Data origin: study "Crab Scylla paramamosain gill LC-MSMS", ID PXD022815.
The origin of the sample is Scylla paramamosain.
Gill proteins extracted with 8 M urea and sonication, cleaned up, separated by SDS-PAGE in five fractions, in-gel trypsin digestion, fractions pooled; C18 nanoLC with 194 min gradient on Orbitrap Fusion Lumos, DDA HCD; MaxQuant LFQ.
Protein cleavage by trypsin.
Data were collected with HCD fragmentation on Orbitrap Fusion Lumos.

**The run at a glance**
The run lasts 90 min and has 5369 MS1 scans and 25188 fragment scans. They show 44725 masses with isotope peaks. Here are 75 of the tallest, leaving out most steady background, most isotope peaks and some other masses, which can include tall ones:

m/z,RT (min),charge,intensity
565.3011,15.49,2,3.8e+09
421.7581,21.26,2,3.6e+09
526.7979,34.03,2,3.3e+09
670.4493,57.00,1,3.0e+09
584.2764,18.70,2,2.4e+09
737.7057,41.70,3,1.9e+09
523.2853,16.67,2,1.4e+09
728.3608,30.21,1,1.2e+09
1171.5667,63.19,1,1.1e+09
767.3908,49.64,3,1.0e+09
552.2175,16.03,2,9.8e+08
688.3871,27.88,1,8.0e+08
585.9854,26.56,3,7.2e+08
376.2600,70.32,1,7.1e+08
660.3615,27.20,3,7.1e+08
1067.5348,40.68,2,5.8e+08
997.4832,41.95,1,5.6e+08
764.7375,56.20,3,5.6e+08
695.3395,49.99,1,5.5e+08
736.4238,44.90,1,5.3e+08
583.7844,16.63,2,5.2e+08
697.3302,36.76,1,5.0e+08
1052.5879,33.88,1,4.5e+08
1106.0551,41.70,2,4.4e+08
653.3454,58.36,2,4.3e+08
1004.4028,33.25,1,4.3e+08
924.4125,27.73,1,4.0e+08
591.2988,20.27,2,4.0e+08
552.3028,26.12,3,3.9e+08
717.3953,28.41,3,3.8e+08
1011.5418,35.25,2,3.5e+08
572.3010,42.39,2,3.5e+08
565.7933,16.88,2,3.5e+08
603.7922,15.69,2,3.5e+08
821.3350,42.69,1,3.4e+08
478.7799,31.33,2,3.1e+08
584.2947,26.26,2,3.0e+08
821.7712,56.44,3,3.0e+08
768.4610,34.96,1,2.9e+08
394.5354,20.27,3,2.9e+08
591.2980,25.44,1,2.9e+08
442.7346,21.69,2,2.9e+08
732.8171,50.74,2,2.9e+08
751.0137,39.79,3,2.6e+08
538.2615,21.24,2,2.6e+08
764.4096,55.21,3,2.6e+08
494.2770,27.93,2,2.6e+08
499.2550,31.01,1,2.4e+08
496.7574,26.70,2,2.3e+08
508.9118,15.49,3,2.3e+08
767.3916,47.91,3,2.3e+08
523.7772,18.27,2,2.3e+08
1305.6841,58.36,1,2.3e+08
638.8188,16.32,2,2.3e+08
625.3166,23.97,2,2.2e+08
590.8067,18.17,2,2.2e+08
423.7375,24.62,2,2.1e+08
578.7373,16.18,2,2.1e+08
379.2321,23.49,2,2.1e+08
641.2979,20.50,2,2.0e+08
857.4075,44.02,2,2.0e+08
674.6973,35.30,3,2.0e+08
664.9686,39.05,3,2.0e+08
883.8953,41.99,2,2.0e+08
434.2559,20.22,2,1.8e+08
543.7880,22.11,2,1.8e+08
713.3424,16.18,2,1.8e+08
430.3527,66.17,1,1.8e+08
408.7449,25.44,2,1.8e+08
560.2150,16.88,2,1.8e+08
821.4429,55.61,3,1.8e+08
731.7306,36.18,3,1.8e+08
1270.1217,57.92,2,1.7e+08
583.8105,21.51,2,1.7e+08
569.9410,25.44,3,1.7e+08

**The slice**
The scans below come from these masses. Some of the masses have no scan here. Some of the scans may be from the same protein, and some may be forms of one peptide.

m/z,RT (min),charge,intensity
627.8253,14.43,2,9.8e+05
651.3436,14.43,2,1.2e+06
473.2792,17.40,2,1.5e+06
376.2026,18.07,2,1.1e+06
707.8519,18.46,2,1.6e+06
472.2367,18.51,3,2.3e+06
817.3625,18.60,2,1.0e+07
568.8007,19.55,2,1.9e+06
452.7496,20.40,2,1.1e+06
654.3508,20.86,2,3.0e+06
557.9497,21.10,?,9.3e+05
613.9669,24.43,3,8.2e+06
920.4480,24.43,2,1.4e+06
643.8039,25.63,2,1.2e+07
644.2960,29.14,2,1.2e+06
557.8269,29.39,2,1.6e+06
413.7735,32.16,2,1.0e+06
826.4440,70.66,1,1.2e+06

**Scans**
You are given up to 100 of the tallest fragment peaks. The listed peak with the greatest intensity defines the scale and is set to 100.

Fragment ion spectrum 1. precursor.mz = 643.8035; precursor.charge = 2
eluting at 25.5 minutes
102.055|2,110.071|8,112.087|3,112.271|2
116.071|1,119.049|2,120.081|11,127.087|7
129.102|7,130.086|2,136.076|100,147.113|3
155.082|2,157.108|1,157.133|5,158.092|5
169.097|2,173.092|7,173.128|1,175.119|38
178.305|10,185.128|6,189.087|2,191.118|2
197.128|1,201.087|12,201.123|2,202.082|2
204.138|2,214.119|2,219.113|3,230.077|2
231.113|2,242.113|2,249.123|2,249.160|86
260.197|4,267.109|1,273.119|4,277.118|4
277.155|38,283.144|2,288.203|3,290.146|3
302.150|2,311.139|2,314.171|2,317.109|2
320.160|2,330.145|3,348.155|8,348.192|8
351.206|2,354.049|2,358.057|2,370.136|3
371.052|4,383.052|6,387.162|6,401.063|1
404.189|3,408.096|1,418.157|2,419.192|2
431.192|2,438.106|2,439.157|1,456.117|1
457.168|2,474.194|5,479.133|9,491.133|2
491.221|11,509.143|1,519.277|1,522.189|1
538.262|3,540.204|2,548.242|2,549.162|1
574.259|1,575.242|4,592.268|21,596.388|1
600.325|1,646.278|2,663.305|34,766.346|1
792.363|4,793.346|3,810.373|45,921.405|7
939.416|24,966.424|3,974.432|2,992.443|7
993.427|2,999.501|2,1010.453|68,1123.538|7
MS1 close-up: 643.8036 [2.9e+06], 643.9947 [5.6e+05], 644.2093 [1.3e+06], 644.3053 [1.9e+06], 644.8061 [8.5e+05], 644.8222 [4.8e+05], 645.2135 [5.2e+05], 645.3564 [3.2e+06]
Putative IDs:
  YLAEFATSNDR (confident)
Peak identities: imm(Y) 136.076 | a2 249.160 | y9 1010.453 | y7 810.373 | b2 277.155 | y1 175.119 | y6 663.305 | y8 939.416 | y5 592.268 | int. AE 201.087 | imm(F) 120.081 | y4 491.221 | b3 348.192 | int. AEF 348.155 | y10 1123.538 | int. AT 173.092 | y9-H2O 992.443 | y8-H2O 921.405 | int. LA 185.128 | y3-NH3 387.162 | int. LA-CO 157.133 | y1-NH3 158.092 | y4-NH3 474.194 | y2-NH3 273.119 | y7-H2O 792.363 | y5-NH3 575.242 | int. EF 277.118 | y3 404.189 | imm(R-NH3) 112.087 | int. FA 219.113 | y2 290.146 | y7-NH3 793.346 | int. AEF-H2O 330.145 | int. EF-CO 249.123 | int. FAT-H2O 302.150 | imm(E) 102.055 | y6-NH3 646.278 | int. ND 230.077 | int. FA-CO 191.118 | int. LAE 314.171 | y9-NH3 993.427 | int. TSND 418.157 | int. AEFA 419.192 | int. AT-H2O 155.082 | int. SND 317.109 | int. SN 202.082 | int. FAT 320.160 | int. TS 189.087 | y5-H2O 574.259 | y1-H2O 157.108

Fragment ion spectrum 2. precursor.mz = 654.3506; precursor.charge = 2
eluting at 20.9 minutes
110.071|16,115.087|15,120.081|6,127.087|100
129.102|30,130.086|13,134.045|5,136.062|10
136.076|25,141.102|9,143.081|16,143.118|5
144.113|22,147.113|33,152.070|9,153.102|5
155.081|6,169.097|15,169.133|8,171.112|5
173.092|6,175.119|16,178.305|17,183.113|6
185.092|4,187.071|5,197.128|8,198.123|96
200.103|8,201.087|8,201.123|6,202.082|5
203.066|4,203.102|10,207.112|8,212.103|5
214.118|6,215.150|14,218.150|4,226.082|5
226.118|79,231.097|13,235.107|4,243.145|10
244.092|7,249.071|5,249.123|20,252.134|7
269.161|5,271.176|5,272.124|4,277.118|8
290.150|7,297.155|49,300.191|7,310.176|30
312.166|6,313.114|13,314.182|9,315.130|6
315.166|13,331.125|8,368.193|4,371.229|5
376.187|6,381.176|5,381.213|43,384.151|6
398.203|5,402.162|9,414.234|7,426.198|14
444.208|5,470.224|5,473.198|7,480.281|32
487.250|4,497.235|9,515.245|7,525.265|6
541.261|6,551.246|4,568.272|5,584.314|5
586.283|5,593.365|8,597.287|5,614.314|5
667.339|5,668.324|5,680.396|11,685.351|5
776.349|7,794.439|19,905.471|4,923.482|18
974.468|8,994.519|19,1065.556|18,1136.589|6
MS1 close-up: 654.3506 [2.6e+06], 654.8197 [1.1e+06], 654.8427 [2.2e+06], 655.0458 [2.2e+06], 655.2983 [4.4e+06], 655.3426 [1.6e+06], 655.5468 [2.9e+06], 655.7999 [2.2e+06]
Putative IDs:
  K[Carbamyl]AAAENSLVAYK (fairly confident)
  [Carbamyl]-KAAAENSLVAYK (doubtful)
Peak identities for the first candidate: b2-NH3 226.118 | b3-NH3 297.155 | y3 381.213 | y1 147.113 | y4 480.281 | y1-H2O 129.102 | y2 310.176 | imm(Y) 136.076 | a1 144.113 | y9 994.519 | y7 794.439 | y10 1065.556 | y8 923.482 | a2 215.150 | y1-NH3 130.086 | int. NSL 315.166 | int. ENS-H2O 313.114 | y6 680.396 | b2 243.145 | b5-NH3 497.235 | b3 314.182 | int. AENS 402.162 | y5 593.365 | int. ENS 331.125 | int. NSLV 414.234 | int. SLV 300.191 | int. AEN 315.130 | y11 1136.589 | int. AAA 214.118 | int. SLVA 371.229 | int. ENSL 444.208 | y8-H2O 905.471 | b4-NH3 368.193 | int. AAE 272.124

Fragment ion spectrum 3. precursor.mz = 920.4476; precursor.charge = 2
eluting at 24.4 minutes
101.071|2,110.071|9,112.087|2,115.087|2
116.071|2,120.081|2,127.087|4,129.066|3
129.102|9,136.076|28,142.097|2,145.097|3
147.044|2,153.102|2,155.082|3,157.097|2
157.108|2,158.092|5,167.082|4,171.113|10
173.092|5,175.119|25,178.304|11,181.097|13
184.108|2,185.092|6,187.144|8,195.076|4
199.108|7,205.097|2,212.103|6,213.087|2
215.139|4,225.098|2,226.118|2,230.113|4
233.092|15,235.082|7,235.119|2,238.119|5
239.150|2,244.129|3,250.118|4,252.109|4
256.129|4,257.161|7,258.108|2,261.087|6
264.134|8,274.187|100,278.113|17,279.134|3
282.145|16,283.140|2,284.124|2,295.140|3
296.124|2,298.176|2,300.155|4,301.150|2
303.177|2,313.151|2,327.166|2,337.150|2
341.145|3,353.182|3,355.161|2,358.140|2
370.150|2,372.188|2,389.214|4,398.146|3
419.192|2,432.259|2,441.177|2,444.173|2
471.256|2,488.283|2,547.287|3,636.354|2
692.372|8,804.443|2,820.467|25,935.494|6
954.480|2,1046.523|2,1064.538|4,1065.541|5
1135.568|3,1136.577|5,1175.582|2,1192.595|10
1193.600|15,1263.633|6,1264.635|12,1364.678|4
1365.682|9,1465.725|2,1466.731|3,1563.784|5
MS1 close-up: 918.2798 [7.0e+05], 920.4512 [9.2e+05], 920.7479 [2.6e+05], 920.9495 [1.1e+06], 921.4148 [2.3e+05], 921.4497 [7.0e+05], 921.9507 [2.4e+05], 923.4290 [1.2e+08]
Putative IDs:
  YNPTTAGAEDKGFVDVR (confident)
Peak identities: y2 274.187 | imm(Y) 136.076 | y1 175.119 | y7 820.467 | b2 278.113 | int. PTT-H2O 282.145 | y11 isotope 1193.600 | int. PT-H2O 181.097 | y11 1192.595 | int. PT-CO 171.113 | y6 692.372 | int. PT 199.108 | y2-NH3 257.161 | int. NP 212.103 | y8 935.494 | y12 1263.633 | b2-NH3 261.087 | y9 isotope 1065.541 | y1-NH3 158.092 | int. TA 173.092 | y9 1064.538 | int. TAG 230.113 | a2 250.118 | y13 1364.678 | y3 389.214 | int. PTT 300.155 | y14 isotope 1466.731 | int. AG 129.066 | int. TA-H2O 155.082 | int. DK 244.129 | y10 1135.568 | int. NPT-H2O 295.140 | int. TA-CO 145.097 | int. GF 205.097 | b3-NH3 358.140 | int. AG-CO 101.071 | y3-NH3 372.188 | imm(F) 120.081 | int. NPT 313.151 | int. GAE 258.108 | y4 488.283 | y4-NH3 471.256 | int. GFVD 419.192 | y14 1465.725 | y9-H2O 1046.523 | int. NP-CO 184.108 | int. DKG 301.150 | int. KGFV 432.259 | y1-H2O 157.108 | imm(R-NH3) 112.087

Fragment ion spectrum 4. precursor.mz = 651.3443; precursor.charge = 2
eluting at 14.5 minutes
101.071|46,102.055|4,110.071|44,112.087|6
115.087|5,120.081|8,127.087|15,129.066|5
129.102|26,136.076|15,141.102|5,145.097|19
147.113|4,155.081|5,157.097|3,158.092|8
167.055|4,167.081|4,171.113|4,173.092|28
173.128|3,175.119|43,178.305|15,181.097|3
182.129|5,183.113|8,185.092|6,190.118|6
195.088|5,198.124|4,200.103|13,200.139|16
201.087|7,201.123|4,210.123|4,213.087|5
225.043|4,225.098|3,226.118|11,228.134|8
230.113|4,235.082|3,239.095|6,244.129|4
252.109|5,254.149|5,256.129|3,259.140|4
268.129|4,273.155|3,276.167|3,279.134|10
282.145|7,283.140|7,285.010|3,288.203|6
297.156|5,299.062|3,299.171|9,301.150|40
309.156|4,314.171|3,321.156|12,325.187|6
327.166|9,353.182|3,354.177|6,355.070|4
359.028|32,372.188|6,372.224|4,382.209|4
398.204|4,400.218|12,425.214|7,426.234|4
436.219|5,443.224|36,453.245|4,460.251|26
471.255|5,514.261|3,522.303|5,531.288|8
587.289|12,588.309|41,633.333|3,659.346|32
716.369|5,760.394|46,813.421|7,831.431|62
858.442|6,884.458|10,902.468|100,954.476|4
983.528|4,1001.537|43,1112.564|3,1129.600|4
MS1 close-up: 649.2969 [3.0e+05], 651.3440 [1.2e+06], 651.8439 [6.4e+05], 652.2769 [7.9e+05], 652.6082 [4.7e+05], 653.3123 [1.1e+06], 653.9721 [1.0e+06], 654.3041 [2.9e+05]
Putative IDs:
  TAQVAATAGAPSTR (confident)
Peak identities: y10 902.468 | y9 831.431 | y8 760.394 | imm(Q) 101.071 | y1 175.119 | y11 1001.537 | y6 588.309 | b3 301.150 | y4-NH3 443.224 | y7 659.346 | b2 173.092 | y4 460.251 | a2 145.097 | int. QV-CO 200.139 | int. AQ 200.103 | b4 400.218 | int. GAP 226.118 | y10-H2O 884.458 | int. AQV 299.171 | y5 531.288 | y1-NH3 158.092 | int. QV 228.134 | y9-H2O 813.421 | b3-H2O 283.140 | y8-NH3++ 372.188 | int. PS 185.092 | imm(R-NH3) 112.087 | int. AG 129.066 | b5 471.255 | int. AGAP 297.156 | b2-H2O 155.081 | int. PS-H2O 167.081 | y11-H2O 983.528 | int. AAT 244.129 | y12 1129.600 | a4 372.224 | y2-NH3 259.140 | int. TAG 230.113 | b4-H2O 382.209 | b5-H2O 453.245 | int. VA 171.113 | y12-NH3 1112.564 | int. APS 256.129 | y5-NH3 514.261 | y2 276.167 | a3 273.155 | int. PS-CO 157.097

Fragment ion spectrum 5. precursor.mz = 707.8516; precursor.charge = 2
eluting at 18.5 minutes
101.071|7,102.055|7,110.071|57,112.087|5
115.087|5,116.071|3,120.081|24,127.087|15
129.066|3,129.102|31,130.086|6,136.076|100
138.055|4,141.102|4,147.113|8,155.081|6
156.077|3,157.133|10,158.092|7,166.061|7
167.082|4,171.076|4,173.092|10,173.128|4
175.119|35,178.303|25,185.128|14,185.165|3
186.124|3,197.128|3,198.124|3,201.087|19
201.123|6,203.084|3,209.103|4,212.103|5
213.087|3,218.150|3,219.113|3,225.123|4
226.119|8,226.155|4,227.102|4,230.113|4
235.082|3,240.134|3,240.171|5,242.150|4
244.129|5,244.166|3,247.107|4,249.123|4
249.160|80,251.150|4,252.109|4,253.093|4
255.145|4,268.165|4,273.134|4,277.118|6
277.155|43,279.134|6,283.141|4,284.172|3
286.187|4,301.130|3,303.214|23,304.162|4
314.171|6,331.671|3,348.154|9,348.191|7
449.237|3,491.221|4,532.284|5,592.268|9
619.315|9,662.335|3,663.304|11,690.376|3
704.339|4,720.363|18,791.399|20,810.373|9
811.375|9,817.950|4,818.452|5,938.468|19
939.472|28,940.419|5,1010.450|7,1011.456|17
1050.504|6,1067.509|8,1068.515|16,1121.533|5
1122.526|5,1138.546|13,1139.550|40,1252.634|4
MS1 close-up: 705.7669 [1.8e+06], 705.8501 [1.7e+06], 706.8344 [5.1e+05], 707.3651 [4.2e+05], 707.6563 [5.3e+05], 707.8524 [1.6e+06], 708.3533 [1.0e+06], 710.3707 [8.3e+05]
Compared with scan 1, this peptide measures about 128.10 Da heavier. Recurring here: that scan's b2 and b3. Shifted by that mass: that scan's y1 to 303.214 (y2 here), y3 to 532.284 (y4 here), y4 to 619.315 (y5 here), y5 to 720.363 (y6 here), y6 to 791.399 (y7 here).
Putative IDs:
  YLAEFATSNDRK (confident)
Peak identities: imm(Y) 136.076 | a2 249.160 | b2 277.155 | y1-H2O 129.102 | imm(F) 120.081 | y2 303.214 | y7 791.399 | y8 938.468 | y6 720.363 | y10 1138.546 | int. AEF 348.154 | y5 619.315 | y9 1067.509 | y1 147.113 | b3 348.191 | imm(E) 102.055 | int. LAE 314.171 | y1-NH3 130.086 | imm(R-NH3) 112.087 | y4 532.284 | y2-NH3 286.187

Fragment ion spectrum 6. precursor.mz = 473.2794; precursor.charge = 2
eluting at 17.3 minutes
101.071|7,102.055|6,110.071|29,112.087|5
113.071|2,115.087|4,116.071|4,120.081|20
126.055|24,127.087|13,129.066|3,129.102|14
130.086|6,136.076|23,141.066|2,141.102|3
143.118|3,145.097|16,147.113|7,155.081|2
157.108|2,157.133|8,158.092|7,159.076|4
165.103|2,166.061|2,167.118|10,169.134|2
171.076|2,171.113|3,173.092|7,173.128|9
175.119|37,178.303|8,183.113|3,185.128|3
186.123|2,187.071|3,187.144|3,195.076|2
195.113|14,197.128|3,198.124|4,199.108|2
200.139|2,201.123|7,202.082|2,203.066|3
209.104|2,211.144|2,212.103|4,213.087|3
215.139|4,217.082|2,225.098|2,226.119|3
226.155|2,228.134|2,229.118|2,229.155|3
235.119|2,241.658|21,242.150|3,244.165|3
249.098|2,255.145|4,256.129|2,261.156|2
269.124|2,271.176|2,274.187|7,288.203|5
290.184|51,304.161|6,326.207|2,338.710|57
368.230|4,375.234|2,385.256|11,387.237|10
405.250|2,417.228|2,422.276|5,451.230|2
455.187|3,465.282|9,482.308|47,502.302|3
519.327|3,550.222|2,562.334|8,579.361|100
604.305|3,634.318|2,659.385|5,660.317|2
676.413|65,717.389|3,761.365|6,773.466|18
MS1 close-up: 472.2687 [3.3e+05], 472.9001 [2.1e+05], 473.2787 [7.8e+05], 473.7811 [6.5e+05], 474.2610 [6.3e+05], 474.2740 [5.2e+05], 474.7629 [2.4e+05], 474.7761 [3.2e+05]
Putative IDs:
  TAPPPPPIR (confident)
Peak identities: y5 579.361 | y6 676.413 | y6++ 338.710 | y5++ 290.184 | y4 482.308 | y1 175.119 | y4++ 241.658 | y7 773.466 | a2 145.097 | int. PP 195.113 | y3 385.256 | int. PP-CO 167.118 | y7++ 387.237 | y4-NH3 465.282 | y5-NH3 562.334 | y1-NH3 158.092 | b2 173.092 | y6-NH3 659.385 | y2 288.203 | imm(R-NH3) 112.087 | y3-NH3 368.230 | int. PPPPI 502.302 | a3 242.150 | y2-NH3 271.176 | b2-H2O 155.081 | y1-H2O 157.108 | int. PPPI 405.250 | int. PI 211.144

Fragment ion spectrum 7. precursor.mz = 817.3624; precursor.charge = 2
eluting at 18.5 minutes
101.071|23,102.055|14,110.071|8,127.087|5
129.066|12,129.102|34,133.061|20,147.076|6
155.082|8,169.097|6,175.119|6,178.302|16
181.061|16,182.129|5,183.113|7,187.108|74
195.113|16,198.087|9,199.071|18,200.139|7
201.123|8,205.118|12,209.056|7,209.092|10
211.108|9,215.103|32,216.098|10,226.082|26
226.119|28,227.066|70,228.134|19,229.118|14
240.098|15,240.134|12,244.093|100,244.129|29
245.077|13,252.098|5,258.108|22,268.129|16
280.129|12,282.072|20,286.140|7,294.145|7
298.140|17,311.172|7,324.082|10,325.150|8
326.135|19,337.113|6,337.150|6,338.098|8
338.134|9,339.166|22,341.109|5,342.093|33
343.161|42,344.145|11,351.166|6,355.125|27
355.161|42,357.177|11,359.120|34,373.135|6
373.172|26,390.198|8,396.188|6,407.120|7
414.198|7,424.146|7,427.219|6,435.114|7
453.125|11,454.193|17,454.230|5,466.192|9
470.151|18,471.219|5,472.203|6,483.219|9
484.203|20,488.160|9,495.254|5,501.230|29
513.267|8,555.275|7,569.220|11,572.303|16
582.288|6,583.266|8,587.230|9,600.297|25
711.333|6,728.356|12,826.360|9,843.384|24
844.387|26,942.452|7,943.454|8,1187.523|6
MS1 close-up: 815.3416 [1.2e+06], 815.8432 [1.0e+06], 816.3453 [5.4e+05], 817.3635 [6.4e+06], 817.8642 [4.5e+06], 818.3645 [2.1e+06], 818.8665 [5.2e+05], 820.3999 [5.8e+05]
Putative IDs:
  DKEQVQDVEDQDVS (confident)
Peak identities: y2-H2O 187.108 | b3-H2O 355.161 | int. VQD 343.161 | int. DQD 359.120 | b2 244.129 | b4 501.230 | b2-H2O 226.119 | int. EDQ-H2O 355.125 | b3 373.172 | b5 600.297 | b7 843.384 | imm(Q) 101.071 | int. EQV-H2O 339.166 | b4-NH3 484.203 | int. DVE-H2O 326.135 | a5 572.303 | imm(E) 102.055 | b6 728.356 | y2 205.118 | int. EQV 357.177 | int. DVE 344.145 | b7-NH3 826.360 | int. EDQD 488.160 | b4-H2O 483.219 | b5-NH3 583.266 | b8 isotope 943.454 | b8 942.452 | int. EDQ 373.135 | b5-H2O 582.288 | b6-NH3 711.333 | int. QDVE 472.203 | int. QVQD 471.219

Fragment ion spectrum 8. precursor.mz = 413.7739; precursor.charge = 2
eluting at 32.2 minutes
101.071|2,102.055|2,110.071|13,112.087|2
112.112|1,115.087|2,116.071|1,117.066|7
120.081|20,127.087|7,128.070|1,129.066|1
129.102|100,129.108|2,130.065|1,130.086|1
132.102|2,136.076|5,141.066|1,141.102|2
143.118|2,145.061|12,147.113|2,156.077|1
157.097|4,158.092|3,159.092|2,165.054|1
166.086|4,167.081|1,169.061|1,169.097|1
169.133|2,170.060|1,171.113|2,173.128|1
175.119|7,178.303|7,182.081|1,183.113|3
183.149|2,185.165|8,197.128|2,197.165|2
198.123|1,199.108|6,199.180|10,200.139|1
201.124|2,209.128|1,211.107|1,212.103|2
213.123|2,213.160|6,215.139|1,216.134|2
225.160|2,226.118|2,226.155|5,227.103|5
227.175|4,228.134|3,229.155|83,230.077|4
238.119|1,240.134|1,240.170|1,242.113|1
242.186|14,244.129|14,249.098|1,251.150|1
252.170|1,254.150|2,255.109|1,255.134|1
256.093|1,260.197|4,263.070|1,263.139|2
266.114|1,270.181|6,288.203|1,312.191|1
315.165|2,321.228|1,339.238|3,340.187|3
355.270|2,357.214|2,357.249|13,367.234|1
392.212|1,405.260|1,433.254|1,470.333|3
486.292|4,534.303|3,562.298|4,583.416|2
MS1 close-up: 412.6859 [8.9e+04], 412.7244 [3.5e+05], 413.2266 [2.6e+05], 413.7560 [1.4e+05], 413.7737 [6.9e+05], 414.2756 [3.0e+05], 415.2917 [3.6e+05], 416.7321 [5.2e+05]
Putative IDs:
  KDLLPLK (leaning)
Peak identities: y1-H2O 129.102 | y2-H2O 242.186 | b2 244.129 | y3 357.249 | b2-NH3 227.103 | y2 260.197 | y3-H2O 339.238 | y4 470.333 | b3-NH3 340.187 | y5 583.416 | y1 147.113 | b2-H2O 226.118 | b3 357.214 | a2 216.134 | prec-NH3++ 405.260 | y1-NH3 130.086

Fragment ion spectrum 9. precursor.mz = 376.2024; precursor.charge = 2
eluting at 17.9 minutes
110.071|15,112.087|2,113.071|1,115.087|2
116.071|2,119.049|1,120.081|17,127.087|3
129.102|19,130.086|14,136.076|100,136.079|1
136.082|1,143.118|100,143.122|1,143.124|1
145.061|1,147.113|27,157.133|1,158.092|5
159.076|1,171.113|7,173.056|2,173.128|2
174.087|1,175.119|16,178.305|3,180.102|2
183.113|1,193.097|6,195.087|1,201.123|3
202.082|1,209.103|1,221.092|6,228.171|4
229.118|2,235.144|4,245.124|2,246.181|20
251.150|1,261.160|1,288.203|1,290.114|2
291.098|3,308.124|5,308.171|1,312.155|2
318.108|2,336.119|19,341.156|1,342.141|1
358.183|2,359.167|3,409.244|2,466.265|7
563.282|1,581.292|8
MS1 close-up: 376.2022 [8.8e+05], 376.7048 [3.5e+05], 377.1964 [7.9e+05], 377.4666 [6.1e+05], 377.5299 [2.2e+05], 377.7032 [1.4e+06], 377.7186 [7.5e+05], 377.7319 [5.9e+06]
Putative IDs:
  GLDGYVK (confident)
Peak identities: imm(Y) 136.076 | a2 143.118 | y1 147.113 | y2 246.181 | int. DGY 336.119 | y1-H2O 129.102 | y1-NH3 130.086 | y5 581.292 | b2 171.113 | y4 466.265 | int. GY 221.092 | int. GY-CO 193.097 | y2-H2O 228.171 | int. LD-CO 201.123 | y3 409.244 | int. DG 173.056 | int. LD 229.118 | y5-H2O 563.282 | int. DG-CO 145.061

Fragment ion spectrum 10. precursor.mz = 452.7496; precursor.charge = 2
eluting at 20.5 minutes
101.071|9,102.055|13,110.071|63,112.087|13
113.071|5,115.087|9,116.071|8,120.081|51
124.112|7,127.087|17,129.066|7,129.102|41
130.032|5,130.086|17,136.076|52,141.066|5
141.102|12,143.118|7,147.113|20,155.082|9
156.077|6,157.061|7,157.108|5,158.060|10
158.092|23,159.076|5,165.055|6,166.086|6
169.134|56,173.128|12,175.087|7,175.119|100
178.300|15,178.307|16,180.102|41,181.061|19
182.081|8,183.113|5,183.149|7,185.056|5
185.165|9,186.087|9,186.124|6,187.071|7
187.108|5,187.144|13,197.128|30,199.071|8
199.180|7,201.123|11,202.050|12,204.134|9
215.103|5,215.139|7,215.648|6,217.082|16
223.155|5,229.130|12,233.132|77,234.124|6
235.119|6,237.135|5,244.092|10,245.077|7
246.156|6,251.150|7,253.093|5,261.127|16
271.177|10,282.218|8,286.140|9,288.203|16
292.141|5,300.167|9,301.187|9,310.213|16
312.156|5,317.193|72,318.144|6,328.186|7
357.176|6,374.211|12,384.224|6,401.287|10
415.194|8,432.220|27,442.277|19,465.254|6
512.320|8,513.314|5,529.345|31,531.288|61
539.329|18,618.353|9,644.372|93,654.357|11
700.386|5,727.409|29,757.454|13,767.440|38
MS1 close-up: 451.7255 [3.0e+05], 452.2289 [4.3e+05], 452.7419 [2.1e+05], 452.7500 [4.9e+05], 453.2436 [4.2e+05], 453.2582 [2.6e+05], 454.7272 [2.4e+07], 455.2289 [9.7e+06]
Putative IDs:
  M[Oxidation]LIVDAAR (confident)
Peak identities: y1 175.119 | y6 644.372 | a2 233.132 | y3 317.193 | y5 531.288 | b2-CH4SO 197.128 | y4 432.220 | y1-NH3 158.092 | b3-CH4SO 310.213 | b2 261.127 | y7 757.454 | imm(R-NH3) 112.087 | y2-NH3 229.130 | b3 374.211 | int. VDA 286.140 | y3-NH3 300.167 | y4-NH3 415.194 | int. IVD 328.186 | int. VDAA 357.176 | y2 246.156 | y1-H2O 157.108

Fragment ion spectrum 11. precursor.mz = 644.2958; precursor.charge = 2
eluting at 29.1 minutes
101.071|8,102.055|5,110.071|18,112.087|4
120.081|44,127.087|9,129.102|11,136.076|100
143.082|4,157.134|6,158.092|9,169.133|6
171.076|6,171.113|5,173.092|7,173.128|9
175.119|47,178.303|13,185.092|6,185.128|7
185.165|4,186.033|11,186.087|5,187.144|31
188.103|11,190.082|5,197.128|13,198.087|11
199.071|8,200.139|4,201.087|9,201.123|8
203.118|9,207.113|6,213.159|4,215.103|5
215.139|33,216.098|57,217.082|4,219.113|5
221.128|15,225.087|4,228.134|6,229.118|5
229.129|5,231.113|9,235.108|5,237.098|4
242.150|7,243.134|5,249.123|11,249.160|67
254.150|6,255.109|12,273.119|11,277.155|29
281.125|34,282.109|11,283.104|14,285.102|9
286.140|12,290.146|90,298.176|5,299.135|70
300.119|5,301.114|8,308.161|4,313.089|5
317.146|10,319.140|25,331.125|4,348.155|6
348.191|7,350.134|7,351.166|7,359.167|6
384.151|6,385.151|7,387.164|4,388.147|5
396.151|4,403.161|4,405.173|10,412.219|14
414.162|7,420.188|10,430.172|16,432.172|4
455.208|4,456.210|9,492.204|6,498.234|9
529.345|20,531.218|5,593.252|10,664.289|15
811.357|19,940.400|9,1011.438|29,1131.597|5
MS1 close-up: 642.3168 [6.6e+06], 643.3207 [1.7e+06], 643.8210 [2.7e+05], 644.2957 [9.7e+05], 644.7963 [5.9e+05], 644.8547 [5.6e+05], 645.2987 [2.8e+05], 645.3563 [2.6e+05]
Relative to scan 1, the neutral mass is about 0.98 Da heavier. The peaks in common include that scan's b2, b3, y1 and y2. Moved by the same mass: that scan's y3 to 405.173, y4 to 492.204, y5 to 593.252, y6 to 664.289, y7 to 811.357.
Putative IDs:
  YLAEFATSN[Deamidated]DR (confident)
Peak identities: imm(Y) 136.076 | y2 290.146 | a2 249.160 | y1 175.119 | imm(F) 120.081 | b2 277.155 | y9 1011.438 | y7 811.357 | y6 664.289 | y2-NH3 273.119 | y5 593.252 | y3 405.173 | y8 940.400 | y1-NH3 158.092 | b3 348.191 | int. AEF 348.155 | y4 492.204 | imm(E) 102.055 | y3-NH3 388.147 | y3-H2O 387.164 | imm(R-NH3) 112.087

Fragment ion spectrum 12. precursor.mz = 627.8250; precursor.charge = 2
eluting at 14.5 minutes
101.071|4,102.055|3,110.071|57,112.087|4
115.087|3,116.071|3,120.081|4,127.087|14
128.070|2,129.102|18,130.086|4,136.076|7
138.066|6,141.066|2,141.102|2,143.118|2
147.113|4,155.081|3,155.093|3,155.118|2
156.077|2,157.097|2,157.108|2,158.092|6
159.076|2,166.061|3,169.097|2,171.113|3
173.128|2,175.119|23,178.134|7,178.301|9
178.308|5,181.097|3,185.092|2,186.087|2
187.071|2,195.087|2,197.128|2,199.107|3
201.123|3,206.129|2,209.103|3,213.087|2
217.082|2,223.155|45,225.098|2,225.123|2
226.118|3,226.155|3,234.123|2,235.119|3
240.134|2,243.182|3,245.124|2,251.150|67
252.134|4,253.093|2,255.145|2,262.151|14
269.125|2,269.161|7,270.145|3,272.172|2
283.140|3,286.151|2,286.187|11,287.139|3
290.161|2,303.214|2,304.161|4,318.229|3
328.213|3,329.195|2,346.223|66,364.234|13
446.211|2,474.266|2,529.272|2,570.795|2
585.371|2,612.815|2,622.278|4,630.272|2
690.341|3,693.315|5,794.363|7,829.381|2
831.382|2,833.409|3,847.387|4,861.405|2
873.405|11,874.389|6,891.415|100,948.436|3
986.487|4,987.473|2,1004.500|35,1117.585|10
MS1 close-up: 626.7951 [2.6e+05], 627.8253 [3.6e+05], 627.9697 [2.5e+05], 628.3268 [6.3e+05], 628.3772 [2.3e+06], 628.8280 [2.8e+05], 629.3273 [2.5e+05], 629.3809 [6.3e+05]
Putative IDs:
  HLIPTASSGESR (confident)
Peak identities: y9 891.415 | b2 251.150 | b3-H2O 346.223 | imm(H) 110.071 | a2 223.155 | y10 1004.500 | y1 175.119 | y2 262.151 | b3 364.234 | y9-H2O 873.405 | y11 1117.585 | y8 794.363 | y1-NH3 158.092 | y9-NH3 874.389 | y7 693.315 | imm(R-NH3) 112.087 | y6 622.278 | int. PTA-H2O 252.134 | y10-H2O 986.487 | int. PT-H2O 181.097 | int. PTA 270.145 | int. PT-CO 171.113 | int. PT 199.107 | imm(E) 102.055 | int. AS 159.076 | y9++ 446.211 | y2-NH3 245.124 | int. AS-H2O 141.066 | int. ES 217.082 | y10-NH3 987.473 | int. GE 187.071 | y1-H2O 157.108

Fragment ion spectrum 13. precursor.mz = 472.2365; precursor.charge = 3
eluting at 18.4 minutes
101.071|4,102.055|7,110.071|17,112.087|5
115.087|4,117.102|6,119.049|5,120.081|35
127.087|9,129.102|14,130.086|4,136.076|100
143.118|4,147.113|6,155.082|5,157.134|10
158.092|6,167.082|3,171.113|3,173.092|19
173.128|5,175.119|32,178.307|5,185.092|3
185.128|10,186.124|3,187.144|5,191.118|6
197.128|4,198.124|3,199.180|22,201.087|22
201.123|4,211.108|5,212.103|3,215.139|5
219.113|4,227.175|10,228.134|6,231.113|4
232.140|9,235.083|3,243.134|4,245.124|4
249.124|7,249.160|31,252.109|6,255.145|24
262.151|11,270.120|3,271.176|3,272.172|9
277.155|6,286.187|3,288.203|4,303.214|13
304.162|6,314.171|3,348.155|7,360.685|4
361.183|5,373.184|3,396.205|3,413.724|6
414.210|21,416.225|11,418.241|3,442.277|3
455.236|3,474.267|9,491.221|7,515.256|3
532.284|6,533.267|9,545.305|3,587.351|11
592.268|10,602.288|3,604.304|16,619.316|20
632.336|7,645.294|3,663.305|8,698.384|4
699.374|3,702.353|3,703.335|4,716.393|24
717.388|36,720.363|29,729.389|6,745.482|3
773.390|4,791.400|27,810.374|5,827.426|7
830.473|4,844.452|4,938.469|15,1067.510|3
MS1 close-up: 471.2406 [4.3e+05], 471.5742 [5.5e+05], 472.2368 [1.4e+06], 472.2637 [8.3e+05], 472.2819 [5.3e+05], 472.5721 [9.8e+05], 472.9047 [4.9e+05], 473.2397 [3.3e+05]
The same neutral mass as scan 5, at another charge and at about the same time. Recurring here: scan 5's y1, y2, y4, y5, y6, y7, y8 and y9.
Putative IDs:
  YLAEFATSNDRK (confident)
Peak identities: imm(Y) 136.076 | imm(F) 120.081 | a2 249.160 | y6 720.363 | y7 791.400 | y5 619.316 | y8 938.469 | y1-H2O 129.102 | y2 303.214 | imm(E) 102.055 | int. AEF 348.155 | b2 277.155 | y1 147.113 | y4 532.284 | imm(R-NH3) 112.087 | y7-H2O 773.390 | y1-NH3 130.086 | y6++ 360.685 | y6-NH3 703.335 | y2-NH3 286.187 | y5-NH3 602.288 | y7++ 396.205 | y9 1067.510 | int. LAE 314.171 | y4-NH3 515.256 | y3 418.241 | y6-H2O 702.353

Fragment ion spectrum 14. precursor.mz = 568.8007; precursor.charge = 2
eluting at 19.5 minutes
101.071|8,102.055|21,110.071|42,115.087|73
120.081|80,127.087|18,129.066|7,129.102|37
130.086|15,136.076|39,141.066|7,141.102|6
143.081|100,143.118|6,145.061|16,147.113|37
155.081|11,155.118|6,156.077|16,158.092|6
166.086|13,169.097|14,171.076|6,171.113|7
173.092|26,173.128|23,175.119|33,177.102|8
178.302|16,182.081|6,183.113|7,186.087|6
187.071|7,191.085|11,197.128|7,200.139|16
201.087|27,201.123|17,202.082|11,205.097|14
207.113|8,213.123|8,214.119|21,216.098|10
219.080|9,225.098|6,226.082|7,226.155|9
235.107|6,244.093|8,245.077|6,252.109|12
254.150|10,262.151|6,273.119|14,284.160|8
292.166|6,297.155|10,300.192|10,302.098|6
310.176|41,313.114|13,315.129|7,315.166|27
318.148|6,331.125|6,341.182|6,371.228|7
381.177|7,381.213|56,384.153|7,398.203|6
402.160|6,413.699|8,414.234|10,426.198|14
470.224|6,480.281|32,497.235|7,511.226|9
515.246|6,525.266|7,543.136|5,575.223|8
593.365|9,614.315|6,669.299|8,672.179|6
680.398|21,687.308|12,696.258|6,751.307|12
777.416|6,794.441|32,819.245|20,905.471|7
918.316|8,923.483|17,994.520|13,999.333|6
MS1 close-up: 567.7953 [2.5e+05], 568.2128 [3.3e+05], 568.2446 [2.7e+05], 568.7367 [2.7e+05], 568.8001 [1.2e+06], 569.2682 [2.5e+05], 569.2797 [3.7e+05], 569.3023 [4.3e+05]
Compared with scan 2, this peptide measures about 171.10 Da lighter. Recurring here: scan 2's y2, y3, y4, y5, y6, y7, y8 and y9. Moved by the same mass: that scan's b3 to 143.081 (b2 here).
Putative IDs:
  AAAENSLVAYK (confident)
Peak identities: b2 143.081 | a2 115.087 | y3 381.213 | y2 310.176 | imm(Y) 136.076 | y1-H2O 129.102 | y1 147.113 | y7 794.441 | y4 480.281 | int. NSL 315.166 | b3 214.119 | imm(E) 102.055 | y6 680.398 | y8 923.483 | y1-NH3 130.086 | y9 994.520 | int. ENS-H2O 313.114 | int. NSL-H2O 297.155 | int. NSLV 414.234 | int. SLV 300.192 | y5 593.365 | int. SLVA 371.228 | int. AEN 315.129 | y8-H2O 905.471 | int. ENS 331.125 | y7-NH3 777.416 | y2-H2O 292.166 | int. AENS 402.160

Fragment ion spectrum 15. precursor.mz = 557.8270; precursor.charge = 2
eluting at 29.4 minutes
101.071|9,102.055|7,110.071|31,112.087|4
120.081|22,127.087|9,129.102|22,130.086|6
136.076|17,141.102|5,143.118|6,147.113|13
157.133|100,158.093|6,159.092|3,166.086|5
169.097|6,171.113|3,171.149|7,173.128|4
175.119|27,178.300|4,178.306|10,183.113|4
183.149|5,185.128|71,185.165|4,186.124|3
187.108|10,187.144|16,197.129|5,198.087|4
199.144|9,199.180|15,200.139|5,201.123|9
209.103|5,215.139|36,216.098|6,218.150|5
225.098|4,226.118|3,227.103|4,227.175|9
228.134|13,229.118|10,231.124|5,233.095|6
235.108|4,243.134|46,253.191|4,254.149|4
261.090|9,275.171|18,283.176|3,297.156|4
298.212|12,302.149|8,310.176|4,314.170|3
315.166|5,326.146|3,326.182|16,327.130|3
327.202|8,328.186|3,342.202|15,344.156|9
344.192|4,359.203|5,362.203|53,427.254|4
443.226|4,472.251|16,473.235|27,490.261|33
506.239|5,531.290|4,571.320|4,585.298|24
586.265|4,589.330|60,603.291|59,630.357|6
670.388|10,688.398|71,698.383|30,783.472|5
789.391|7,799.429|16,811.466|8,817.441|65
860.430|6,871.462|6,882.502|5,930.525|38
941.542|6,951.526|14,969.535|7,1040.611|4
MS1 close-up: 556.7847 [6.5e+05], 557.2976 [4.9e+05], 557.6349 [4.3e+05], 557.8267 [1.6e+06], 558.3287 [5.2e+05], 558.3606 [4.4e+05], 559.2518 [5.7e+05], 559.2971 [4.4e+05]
Putative IDs:
  ALLEVVQSGAK (confident)
Peak identities: a2 157.133 | y7 688.398 | b2 185.128 | y8 817.441 | y6 589.330 | y4 362.203 | int. LE 243.134 | y9 930.525 | int. LE-CO 215.139 | y5 490.261 | y5-NH3 473.235 | y1-H2O 129.102 | y3 275.171 | y8-H2O 799.429 | y5-H2O 472.251 | int. LEV 342.202 | int. LL-CO 199.180 | y1 147.113 | int. VQ 228.134 | b3 298.212 | y7-H2O 670.388 | int. EV 229.118 | int. QSGA 344.156 | y2-NH3 201.123 | imm(Q) 101.071 | int. LL 227.175 | int. VV 199.144 | int. VVQ 327.202 | imm(E) 102.055 | int. VV-CO 171.149 | int. QS 216.098 | y1-NH3 130.086 | y2 218.150 | int. VQS 315.166 | y2-H2O 200.139 | int. QS-H2O 198.087 | b4 427.254 | int. VQS-H2O 297.156 | y4-H2O 344.192 | int. EVV-H2O 310.176 | y6-H2O 571.320 | int. EVV 328.186

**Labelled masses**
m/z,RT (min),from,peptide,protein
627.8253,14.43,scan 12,HLIPTASSGESR,14-3-3 protein epsilon (A0AAW0SNI1)
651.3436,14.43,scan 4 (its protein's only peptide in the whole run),TAQVAATAGAPSTR,Calcified cuticle protein CP19.0 (A0AAW0SQU2) (rests on one peptide)
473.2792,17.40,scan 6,TAPPPPPIR,Osteoclast-stimulating factor 1 (A0AAW0U6A5)
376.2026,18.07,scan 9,GLDGYVK,Cathepsin L (A0AAW0V7J4)
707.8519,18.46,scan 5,YLAEFATSNDRK,14-3-3 protein epsilon (A0AAW0SNI1)
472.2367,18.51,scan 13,YLAEFATSNDRK,14-3-3 protein epsilon (A0AAW0SNI1)
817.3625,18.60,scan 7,DKEQVQDVEDQDVS,14-3-3 protein epsilon (A0AAW0SNI1)
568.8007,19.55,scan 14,AAAENSLVAYK,14-3-3 protein epsilon (A0AAW0SNI1)
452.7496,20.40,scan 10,M[Oxidation]LIVDAAR,Osteoclast-stimulating factor 1 (A0AAW0U6A5)
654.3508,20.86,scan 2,K[Carbamyl]AAAENSLVAYK (site uncertain),14-3-3 protein epsilon (A0AAW0SNI1)
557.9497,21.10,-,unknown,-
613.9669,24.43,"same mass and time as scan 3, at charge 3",YNPTTAGAEDKGFVDVR,Cathepsin L (A0AAW0V7J4)
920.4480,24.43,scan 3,YNPTTAGAEDKGFVDVR,Cathepsin L (A0AAW0V7J4)
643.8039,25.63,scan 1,YLAEFATSNDR,14-3-3 protein epsilon (A0AAW0SNI1)
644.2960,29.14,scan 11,YLAEFATSN[Deamidated]DR,14-3-3 protein epsilon (A0AAW0SNI1)
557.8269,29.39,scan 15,ALLEVVQSGAK,Proteasome subunit alpha type (A0AAW0USB6)
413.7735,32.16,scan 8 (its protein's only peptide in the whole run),KDLLPLK (uncertain),"Chorion peroxidase (A0AAW0UJ18), if the peptide is right (rests on one peptide)"
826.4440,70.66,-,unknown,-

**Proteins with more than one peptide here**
- Scans 1, 2, 5, 7, 11, 12, 13 and 14: 6 peptides of 14-3-3 protein epsilon (O3P69_009845, A0AAW0SNI1). These scans cover residues 194-205, 218-240 and 333-346 of its 346 residues.
- Scans 3 and 9: 2 peptides of Cathepsin L (O3P69_002288, A0AAW0V7J4). These scans cover residues 230-246 and 322-328 of its 348 residues.
- Scans 6 and 10: 2 peptides of Osteoclast-stimulating factor 1 (O3P69_006008, A0AAW0U6A5). These scans cover residues 7-15 and 78-85 of its 215 residues.